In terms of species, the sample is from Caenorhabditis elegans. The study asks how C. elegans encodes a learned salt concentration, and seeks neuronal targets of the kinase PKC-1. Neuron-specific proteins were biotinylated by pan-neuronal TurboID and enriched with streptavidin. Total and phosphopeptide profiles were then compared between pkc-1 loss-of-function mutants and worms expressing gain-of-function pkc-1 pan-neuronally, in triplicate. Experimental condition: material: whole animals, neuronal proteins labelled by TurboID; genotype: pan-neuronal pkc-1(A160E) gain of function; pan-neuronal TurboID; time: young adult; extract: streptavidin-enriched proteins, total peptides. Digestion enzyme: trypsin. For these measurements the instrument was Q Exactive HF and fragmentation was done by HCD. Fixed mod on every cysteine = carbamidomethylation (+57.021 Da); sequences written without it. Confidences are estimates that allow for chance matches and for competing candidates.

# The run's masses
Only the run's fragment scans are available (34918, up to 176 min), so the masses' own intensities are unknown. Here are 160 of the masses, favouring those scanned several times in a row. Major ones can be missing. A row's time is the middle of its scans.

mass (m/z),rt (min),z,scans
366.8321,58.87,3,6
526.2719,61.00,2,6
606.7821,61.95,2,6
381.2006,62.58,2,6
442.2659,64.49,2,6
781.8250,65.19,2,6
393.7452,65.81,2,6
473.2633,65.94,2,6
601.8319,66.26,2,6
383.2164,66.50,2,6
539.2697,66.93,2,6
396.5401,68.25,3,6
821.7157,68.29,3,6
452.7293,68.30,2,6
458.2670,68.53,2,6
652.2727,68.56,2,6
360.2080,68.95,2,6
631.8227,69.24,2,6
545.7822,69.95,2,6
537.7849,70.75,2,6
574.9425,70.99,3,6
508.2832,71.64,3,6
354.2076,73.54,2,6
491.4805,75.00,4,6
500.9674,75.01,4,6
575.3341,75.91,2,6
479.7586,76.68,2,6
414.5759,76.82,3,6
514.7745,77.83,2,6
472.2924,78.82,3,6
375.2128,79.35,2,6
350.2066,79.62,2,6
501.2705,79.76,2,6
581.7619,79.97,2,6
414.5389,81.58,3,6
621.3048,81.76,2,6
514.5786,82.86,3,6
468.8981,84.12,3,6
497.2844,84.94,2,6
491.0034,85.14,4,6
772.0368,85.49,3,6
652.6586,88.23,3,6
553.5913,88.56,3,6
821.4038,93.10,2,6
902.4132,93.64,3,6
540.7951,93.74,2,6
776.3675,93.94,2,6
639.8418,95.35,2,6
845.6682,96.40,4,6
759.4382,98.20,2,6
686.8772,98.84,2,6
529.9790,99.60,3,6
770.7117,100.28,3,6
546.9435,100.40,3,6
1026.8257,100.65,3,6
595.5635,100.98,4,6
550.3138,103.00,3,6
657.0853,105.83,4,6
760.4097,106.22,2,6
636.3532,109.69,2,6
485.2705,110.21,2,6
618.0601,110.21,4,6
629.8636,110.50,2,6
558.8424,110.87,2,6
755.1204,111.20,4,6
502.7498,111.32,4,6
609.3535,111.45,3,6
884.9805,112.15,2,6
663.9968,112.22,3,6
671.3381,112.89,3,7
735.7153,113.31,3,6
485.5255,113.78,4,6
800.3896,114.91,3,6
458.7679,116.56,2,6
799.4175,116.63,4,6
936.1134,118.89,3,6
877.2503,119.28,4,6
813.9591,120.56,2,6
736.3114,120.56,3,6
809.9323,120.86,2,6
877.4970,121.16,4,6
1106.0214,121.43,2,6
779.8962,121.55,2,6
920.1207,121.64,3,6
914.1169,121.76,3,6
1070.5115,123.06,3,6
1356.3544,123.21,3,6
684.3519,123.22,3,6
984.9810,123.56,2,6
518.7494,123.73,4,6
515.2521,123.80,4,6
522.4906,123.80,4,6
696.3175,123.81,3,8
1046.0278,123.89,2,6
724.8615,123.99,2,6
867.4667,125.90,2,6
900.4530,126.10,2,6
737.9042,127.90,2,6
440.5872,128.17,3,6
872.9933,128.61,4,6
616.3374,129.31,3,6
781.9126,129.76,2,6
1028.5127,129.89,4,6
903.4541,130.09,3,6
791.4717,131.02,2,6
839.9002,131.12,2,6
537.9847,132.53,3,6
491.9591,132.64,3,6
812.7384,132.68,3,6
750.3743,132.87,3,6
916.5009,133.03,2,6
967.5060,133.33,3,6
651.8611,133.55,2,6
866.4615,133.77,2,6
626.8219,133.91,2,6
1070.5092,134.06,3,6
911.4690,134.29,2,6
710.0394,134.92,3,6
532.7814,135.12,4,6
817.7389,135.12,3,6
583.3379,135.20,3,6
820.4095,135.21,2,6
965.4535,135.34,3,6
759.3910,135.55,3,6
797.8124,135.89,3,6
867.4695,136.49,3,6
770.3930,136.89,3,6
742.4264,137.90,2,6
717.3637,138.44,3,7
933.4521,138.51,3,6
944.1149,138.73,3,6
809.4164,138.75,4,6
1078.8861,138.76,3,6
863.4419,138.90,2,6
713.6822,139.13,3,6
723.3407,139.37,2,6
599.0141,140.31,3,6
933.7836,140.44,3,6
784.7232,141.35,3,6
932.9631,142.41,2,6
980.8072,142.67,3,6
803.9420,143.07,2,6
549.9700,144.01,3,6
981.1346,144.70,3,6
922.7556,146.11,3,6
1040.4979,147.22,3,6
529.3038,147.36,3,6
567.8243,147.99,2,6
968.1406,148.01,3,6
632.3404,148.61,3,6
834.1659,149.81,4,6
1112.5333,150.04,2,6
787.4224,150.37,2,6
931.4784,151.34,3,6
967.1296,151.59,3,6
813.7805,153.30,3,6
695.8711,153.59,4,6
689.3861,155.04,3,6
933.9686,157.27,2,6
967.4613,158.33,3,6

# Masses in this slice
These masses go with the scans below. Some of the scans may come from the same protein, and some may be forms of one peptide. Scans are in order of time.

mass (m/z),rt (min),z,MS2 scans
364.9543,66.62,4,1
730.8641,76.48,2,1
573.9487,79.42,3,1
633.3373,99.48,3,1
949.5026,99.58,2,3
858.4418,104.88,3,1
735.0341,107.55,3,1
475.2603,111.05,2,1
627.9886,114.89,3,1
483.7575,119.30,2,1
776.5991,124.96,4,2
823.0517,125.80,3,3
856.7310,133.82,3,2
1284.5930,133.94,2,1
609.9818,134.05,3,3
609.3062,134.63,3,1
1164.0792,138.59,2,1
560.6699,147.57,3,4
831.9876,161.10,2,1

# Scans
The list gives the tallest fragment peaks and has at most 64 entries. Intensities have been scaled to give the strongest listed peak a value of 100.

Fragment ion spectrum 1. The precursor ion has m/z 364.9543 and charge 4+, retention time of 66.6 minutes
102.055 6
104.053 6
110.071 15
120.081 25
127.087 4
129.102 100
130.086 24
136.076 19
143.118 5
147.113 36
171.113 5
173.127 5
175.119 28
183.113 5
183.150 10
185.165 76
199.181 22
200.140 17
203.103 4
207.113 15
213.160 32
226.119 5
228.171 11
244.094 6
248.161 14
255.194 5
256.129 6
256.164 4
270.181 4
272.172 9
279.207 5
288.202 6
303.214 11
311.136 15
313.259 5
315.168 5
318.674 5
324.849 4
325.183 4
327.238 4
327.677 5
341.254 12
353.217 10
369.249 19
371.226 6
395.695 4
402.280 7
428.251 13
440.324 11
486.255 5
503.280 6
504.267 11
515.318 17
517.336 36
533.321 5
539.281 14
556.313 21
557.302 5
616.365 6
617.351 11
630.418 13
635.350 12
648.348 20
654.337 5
Candidate: IKENPNIDMVKR
Reliability: good, 90%
Identified fragments: 175.119 is y1; 648.348 is y5; 303.214 is y2; 353.217 is b3-H2O; 402.280 is y3; 104.053 is Imm-M; 102.055 is Imm-E; 371.226 is b3; 533.321 is y4; 325.183 is y8^3+ isotope; 324.849 is y8^3+

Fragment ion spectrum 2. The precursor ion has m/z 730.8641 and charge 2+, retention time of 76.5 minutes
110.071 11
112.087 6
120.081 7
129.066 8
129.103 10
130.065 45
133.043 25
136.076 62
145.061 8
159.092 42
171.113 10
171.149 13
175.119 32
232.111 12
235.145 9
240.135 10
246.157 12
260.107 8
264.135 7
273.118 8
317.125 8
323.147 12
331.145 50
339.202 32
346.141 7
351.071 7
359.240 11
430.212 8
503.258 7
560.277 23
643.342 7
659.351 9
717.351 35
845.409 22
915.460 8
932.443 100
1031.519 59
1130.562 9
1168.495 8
Candidate: LGCVVSQGGEDAIR
Reliability: firm, 99%
Identified fragments: 932.443 is y9; 1031.519 is y10; 331.145 is b3; 717.351 is y7; 175.119 is y1; 133.043 is Imm-C(cam); 845.409 is y8; 232.111 is int CV-CO; 359.240 is y3; 171.113 is b2; 317.125 is int GCV; 260.107 is int CV; 273.118 is int SQG; 430.212 is b4; 112.087 is Imm-R-NH3

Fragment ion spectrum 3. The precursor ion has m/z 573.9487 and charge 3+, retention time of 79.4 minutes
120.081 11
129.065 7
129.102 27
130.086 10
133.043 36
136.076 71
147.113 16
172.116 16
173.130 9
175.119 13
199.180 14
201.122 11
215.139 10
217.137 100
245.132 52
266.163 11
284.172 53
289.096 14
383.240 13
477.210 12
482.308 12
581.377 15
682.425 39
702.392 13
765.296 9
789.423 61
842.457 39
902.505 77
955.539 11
Candidate: QGYQCQICTVVVHK
Reliability: firm, 99%
Identified fragments: 136.076 is Imm-Y; 284.172 is y2; 842.457 is y7; 682.425 is y6; 133.043 is Imm-C(cam); 129.102 is y1-H2O; 147.113 is y1; 581.377 is y5; 383.240 is y3; 482.308 is y4; 477.210 is b4; 266.163 is y2-H2O; 955.539 is y8; 130.086 is y1-NH3; 765.296 is b6

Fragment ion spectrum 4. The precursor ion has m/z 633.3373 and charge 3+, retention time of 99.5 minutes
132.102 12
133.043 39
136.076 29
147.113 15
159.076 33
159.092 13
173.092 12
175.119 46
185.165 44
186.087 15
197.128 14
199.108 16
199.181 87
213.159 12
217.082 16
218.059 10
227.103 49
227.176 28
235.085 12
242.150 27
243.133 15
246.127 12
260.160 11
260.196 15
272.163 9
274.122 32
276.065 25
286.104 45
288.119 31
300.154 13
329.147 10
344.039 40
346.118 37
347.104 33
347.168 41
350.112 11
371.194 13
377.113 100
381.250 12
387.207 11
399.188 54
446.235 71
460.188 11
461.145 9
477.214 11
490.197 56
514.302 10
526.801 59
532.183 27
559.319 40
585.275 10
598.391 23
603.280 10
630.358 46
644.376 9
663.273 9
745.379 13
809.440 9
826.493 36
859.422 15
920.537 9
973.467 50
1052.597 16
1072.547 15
Candidate: LITAVAEQVNNDAIVGDR
Reliability: firm, 99%
Identified fragments: 199.181 is a2; 446.235 is y4; 973.467 is y9; 630.358 is y6; 175.119 is y1; 347.168 is y3; 559.319 is y5; 227.176 is b2; 242.150 is int AVA; 1072.547 is y10; 859.422 is y8; 300.154 is int VAE; 745.379 is y7; 371.194 is int AVAE; 381.250 is b4-H2O; 329.147 is int AEQ; 272.163 is int TAV; 809.440 is b8-NH3
Likely co-fragmented peptide: SECLIADCGQL (2+, m/z 633.28): 132.102 is y1; 217.082 is b2; 260.160 is y2; 377.113 is b3; 477.214 is y4; 490.197 is b4; 603.280 is b5; 663.273 is y6

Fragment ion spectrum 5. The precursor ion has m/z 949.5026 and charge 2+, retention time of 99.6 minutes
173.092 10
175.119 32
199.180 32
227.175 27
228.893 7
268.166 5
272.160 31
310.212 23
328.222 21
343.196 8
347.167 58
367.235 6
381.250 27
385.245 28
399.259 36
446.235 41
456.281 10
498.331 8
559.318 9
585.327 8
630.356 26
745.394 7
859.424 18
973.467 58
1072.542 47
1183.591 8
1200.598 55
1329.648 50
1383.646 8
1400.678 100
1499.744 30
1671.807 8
Same neutral mass as scan 4, in a different charge state and at about the same time. Shared peaks include that scan's y1, y3, y4, y5, y6, y8, y9 and y10.
Candidate: LITAVAEQVNNDAIVGDR
Reliability: firm, 99%
Identified fragments: 1400.678 is y13; 973.467 is y9; 347.167 is y3; 1200.598 is y11; 1329.648 is y12; 1072.542 is y10; 446.235 is y4; 399.259 is b4; 175.119 is y1; 199.180 is a2; 272.160 is int TAV; 1499.744 is y14; 385.245 is int ITAV; 381.250 is b4-H2O; 227.175 is b2; 630.356 is y6; 310.212 is b3-H2O; 328.222 is b3; 859.424 is y8; 173.092 is int TA; 559.318 is y5; 343.196 is int TAVA; 498.331 is b5; 1383.646 is y13-NH3

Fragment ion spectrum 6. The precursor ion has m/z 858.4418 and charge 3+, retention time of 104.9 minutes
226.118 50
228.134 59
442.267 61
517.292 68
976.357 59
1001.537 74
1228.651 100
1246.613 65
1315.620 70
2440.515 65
Candidate: LEKAPQETYADVGGLDQQIQEIK
Reliability: tentative, 60%
Other possibilities: none of these, tentative, 40%
Identified fragments: 1228.651 is y11; 1001.537 is y8; 517.292 is y4; 1246.613 is b11; 442.267 is b4; 228.134 is int GGL; 226.118 is int PQ

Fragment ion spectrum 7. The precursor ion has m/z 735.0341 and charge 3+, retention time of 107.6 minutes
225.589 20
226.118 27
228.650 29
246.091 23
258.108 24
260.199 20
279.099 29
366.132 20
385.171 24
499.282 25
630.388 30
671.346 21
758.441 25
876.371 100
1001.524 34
Candidate: APQETYADVGGLDQQIQEIK
Reliability: good, 90%
Identified fragments: 876.371 is b8; 1001.524 is y8; 630.388 is y5; 226.118 is int PQ; 758.441 is y6; 499.282 is y4-H2O; 258.108 is int QE; 260.199 is y2

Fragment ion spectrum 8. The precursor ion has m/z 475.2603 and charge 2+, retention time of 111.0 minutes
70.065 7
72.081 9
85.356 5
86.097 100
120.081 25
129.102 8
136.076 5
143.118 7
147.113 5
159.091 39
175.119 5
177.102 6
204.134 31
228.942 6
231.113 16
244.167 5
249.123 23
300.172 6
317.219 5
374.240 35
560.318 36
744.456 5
Candidate: EFIWGIGK
Reliability: firm, 99%
Identified fragments: 86.097 is Imm-L/I; 159.091 is Imm-W; 560.318 is y5; 374.240 is y4; 204.134 is y2; 120.081 is Imm-F; 249.123 is a2; 129.102 is y1-H2O; 300.172 is int IW; 317.219 is y3; 147.113 is y1

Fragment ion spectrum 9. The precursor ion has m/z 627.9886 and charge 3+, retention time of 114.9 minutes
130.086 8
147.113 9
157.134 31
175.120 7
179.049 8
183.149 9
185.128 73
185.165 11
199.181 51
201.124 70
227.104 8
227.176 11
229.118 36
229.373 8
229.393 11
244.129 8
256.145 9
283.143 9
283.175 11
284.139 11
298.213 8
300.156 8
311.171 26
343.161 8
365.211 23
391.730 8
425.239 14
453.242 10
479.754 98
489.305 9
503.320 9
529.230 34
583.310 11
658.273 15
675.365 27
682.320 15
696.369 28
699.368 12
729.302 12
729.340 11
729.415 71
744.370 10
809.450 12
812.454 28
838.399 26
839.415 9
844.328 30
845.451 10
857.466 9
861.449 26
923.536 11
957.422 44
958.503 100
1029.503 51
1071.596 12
Candidate: DLKLDNILLDAEGHCR
Reliability: firm, 99%
Identified fragments: 201.124 is a2; 957.422 is y8; 229.118 is b2; 529.230 is y4; 812.454 is b7; 658.273 is y5; 699.368 is b6; 343.161 is int LDN; 300.156 is int LDA; 175.120 is y1

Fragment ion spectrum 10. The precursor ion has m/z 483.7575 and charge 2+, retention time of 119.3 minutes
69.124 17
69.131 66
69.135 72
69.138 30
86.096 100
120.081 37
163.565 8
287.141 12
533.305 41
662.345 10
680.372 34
Candidate: [Acetyl]-MLFTGTVR
Reliability: good, 90%
Identified fragments: 86.096 is Imm-L/I; 533.305 is y5; 120.081 is Imm-F; 680.372 is y6; 287.141 is b2

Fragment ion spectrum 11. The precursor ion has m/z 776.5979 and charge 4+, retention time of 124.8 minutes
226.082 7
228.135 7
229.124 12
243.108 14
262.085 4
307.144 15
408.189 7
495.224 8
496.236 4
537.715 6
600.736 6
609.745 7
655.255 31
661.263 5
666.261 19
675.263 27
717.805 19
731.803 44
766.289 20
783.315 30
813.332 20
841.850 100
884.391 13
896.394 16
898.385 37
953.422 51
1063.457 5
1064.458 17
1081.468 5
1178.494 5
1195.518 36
Candidate: RPTFCDHCGSMLYGLINQGLQCSTCK
Reliability: firm, 99%
Identified fragments: 841.850 is b14^2+; 953.422 is y8; 731.803 is b12^2+; 898.385 is b15^2+; 1195.518 is y10; 655.255 is y5; 783.315 is y6; 675.263 is b11^2+; 766.289 is y6-NH3; 813.332 is b13^2+; 666.261 is b11-H2O^2+; 1064.458 is y9-NH3; 896.394 is y7; 307.144 is y2; 243.108 is int NQ; 495.224 is y4; 408.189 is y3; 609.745 is b10^2+; 228.135 is int IN; 537.715 is b8^2+; 600.736 is b10-H2O^2+; 1081.468 is y9; 1178.494 is y10-NH3; 1063.457 is y9-H2O; 262.085 is int TC

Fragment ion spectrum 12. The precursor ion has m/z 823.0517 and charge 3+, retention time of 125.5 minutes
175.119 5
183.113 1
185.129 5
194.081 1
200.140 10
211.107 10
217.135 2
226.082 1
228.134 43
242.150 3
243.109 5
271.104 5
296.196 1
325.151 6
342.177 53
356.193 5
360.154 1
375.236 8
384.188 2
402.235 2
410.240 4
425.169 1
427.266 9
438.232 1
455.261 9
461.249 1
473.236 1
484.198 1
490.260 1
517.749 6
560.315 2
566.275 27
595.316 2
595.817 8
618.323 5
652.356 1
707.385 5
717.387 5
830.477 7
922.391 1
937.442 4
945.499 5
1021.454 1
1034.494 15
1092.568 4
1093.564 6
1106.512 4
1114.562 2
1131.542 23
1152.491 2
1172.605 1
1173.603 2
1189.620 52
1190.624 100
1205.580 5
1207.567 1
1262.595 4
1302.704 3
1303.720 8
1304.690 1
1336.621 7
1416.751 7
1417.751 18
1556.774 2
Candidate: AIGFSVFHSCVMPPDDFVANTR
Reliability: good, 90%
Identified fragments: 566.275 is y10^2+; 1131.542 is y10; 1034.494 is y9; 1336.621 is b12; 517.749 is y9^2+; 707.385 is y6; 1205.580 is b11; 175.119 is y1; 185.129 is b2; 1262.595 is y11; 937.442 is y8; 1106.512 is b10; 242.150 is b3; 560.315 is y5; 425.169 is int PPDD; 461.249 is y4; 484.198 is int HSCV
Likely co-fragmented peptide: VQNLPFDLVQDSIR (2+, m/z 822.44): 228.134 is b2; 342.177 is b3; 375.236 is y3; 455.261 is b4; 490.260 is y4; 618.323 is y5; 717.387 is y6; 830.477 is y7; 945.499 is y8; 1092.568 is y9; 1189.620 is y10; 1302.704 is y11; 1416.751 is y12

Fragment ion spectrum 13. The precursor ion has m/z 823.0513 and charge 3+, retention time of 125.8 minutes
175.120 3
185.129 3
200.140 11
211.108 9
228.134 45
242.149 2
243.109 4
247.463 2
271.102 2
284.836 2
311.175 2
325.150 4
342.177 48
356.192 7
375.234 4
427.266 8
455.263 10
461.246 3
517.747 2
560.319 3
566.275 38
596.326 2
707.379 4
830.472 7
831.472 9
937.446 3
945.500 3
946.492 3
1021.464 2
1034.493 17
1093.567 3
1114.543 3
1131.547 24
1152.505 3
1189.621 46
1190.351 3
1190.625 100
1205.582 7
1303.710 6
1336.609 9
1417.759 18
Same precursor as scan 12 and at about the same time. The peaks in common include scan 12's y4, y5, y6, y8, y9, y9^2+, y10 and y10^2+.
Candidate: AIGFSVFHSCVMPPDDFVANTR
Reliability: good, 90%
Identified fragments: 566.275 is y10^2+; 1131.547 is y10; 1034.493 is y9; 1336.609 is b12; 1205.582 is b11; 707.379 is y6; 560.319 is y5; 946.492 is b9; 175.120 is y1; 185.129 is b2; 937.446 is y8; 461.246 is y4; 517.747 is y9^2+; 242.149 is b3
Likely co-fragmented peptide: VQNLPFDLVQDSIR (2+, m/z 822.44): 228.134 is b2; 342.177 is b3; 375.234 is y3; 455.263 is b4; 830.472 is y7; 945.500 is y8; 1189.621 is y10

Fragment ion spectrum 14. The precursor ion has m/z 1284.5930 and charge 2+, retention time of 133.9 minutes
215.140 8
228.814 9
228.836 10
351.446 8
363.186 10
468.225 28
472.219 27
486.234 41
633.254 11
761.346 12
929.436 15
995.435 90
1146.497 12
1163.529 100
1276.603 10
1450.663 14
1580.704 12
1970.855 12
Candidate: EIWGIDQFESSLPAPYENEKSE
Reliability: good, 90%
Identified fragments: 1163.529 is y10; 995.435 is y8; 486.234 is b4; 468.225 is b4-H2O; 472.219 is int WGID; 1450.663 is y13; 761.346 is int PYENEK; 1146.497 is y10-NH3; 633.254 is int PYENE; 363.186 is y3; 1276.603 is y11; 215.140 is a2

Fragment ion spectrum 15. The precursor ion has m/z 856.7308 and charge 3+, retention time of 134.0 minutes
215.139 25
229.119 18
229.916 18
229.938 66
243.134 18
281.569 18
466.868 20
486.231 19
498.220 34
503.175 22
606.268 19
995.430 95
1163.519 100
The same neutral mass as scan 14, at another charge and at about the same time. Recurring here: scan 14's b4, y8 and y10.
Candidate: EIWGIDQFESSLPAPYENEKSE
Reliability: tentative, 60%
Other possibilities: none of these, tentative, 40%
Identified fragments: 1163.519 is y10; 995.430 is y8; 498.220 is y8^2+; 215.139 is a2; 486.231 is b4; 606.268 is y5; 243.134 is b2; 229.119 is int ID

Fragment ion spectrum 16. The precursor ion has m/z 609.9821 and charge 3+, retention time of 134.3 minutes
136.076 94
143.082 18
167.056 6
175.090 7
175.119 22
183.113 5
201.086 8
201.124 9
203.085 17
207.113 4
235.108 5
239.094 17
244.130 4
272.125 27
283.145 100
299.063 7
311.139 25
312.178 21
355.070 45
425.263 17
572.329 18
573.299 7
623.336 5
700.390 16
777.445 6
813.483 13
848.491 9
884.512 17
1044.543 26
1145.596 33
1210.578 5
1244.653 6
Candidate: FYAAEVTCALQFLHR via the M+2 peak
Reliability: good, 90%
Identified fragments: 283.145 is a2; 136.076 is Imm-Y; 1145.596 is y9; 272.125 is int AAE; 1044.543 is y8; 311.139 is b2; 175.119 is y1; 312.178 is y2; 572.329 is y4; 143.082 is int AA; 884.512 is y7; 425.263 is y3; 700.390 is y5; 201.124 is int VT; 201.086 is int AE; 573.299 is y9^2+; 1244.653 is y10; 235.108 is int YA; 183.113 is int VT-H2O; 207.113 is int YA-CO

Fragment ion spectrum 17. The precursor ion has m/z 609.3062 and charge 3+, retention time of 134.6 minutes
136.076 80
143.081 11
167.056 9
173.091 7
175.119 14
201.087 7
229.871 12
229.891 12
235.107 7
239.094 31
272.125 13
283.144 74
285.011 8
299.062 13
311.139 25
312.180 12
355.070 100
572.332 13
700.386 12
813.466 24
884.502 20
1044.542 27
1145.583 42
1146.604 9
Candidate: FYAAEVTCALQFLHR
Reliability: firm, 99%
Identified fragments: 136.076 is Imm-Y; 283.144 is a2; 1145.583 is y9; 1044.542 is y8; 311.139 is b2; 813.466 is y6; 884.502 is y7; 175.119 is y1; 572.332 is y4; 272.125 is int AAE; 700.386 is y5; 312.180 is y2; 143.081 is int AA; 201.087 is int AE; 235.107 is int YA; 173.091 is int AE-CO

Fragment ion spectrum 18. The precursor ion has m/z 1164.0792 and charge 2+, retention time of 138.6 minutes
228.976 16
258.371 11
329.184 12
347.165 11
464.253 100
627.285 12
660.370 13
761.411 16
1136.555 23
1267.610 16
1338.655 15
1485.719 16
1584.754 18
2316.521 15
Candidate: WIDTQVVFAMPYDTPVPGYK
Reliability: good, 90%
Identified fragments: 464.253 is y4; 1136.555 is y10; 1584.754 is y14; 1267.610 is y11; 1485.719 is y13; 761.411 is y7; 1338.655 is y12; 660.370 is y6; 627.285 is b5-NH3; 329.184 is int TQV

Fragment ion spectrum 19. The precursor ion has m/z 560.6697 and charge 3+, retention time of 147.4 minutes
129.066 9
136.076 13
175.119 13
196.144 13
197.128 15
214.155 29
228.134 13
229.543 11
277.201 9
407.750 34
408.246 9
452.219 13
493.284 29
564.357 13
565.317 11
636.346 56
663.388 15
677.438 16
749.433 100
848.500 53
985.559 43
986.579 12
Candidate: QLLNILHVIALYNR
Reliability: firm, 99%
Identified fragments: 749.433 is y6; 636.346 is y5; 848.500 is y7; 985.559 is y8; 407.750 is b7-H2O^2+; 214.155 is a2; 493.284 is y8^2+; 677.438 is b6-H2O; 663.388 is y11^2+; 564.357 is b5-H2O; 175.119 is y1; 228.134 is int LN; 136.076 is Imm-Y; 452.219 is y3; 565.317 is y4; 408.246 is b7-NH3^2+

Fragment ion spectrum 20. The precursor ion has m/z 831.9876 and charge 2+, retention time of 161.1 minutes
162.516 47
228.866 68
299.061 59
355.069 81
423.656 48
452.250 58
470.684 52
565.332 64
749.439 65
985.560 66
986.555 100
Candidate: [Gln->pyro-Glu]-QLLNILHVIALYNR
Reliability: good, 90%
Identified fragments: 985.560 is y8; 749.439 is y6; 565.332 is b5; 452.250 is b4

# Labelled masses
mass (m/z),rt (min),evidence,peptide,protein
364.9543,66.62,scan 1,IKENPNIDMVKR,pygl-1
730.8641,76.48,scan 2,LGCVVSQGGEDAIR,pkc-1
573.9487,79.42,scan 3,QGYQCQICTVVVHK,pkc-1
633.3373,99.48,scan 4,LITAVAEQVNNDAIVGDR,pygl-1
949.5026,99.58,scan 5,LITAVAEQVNNDAIVGDR,pygl-1
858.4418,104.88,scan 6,LEKAPQETYADVGGLDQQIQEIK (uncertain),"rpt-2, if the peptide is right"
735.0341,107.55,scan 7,APQETYADVGGLDQQIQEIK,rpt-2
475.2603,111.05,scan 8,EFIWGIGK,pkc-1
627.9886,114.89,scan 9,DLKLDNILLDAEGHCR,pkc-1
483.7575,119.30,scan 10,[Acetyl]-MLFTGTVR,pkc-1
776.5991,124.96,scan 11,RPTFCDHCGSMLYGLINQGLQCSTCK,pkc-1
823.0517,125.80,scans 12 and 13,AIGFSVFHSCVMPPDDFVANTR,pkc-1
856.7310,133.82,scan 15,EIWGIDQFESSLPAPYENEKSE (uncertain),"pygl-1, if the peptide is right"
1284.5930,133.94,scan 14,EIWGIDQFESSLPAPYENEKSE,pygl-1
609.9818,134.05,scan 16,FYAAEVTCALQFLHR via the M+2 peak,pkc-1
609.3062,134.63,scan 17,FYAAEVTCALQFLHR,pkc-1
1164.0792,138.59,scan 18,WIDTQVVFAMPYDTPVPGYK,pygl-1
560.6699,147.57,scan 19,QLLNILHVIALYNR,pygl-1
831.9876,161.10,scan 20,[Gln->pyro-Glu]-QLLNILHVIALYNR,pygl-1

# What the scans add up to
- Scans 1, 4, 5, 14, 18, 19 and 20: 5 peptides of Alpha-1,4 glucan phosphorylase (pygl-1, Q9N5U1). These scans cover residues 250-269, 614-639, 660-677 and 861-882 of its 882 residues. Scan 15 may belong here too.
- Scans 2, 3, 8, 9, 10, 11, 12, 13, 16 and 17: 8 peptides of Protein kinase C-like 1B (pkc-1, P34885). These scans cover residues 1-8, 77-98, 189-210, 258-283, 481-495, 502-517 and 620-633 of its 707 residues.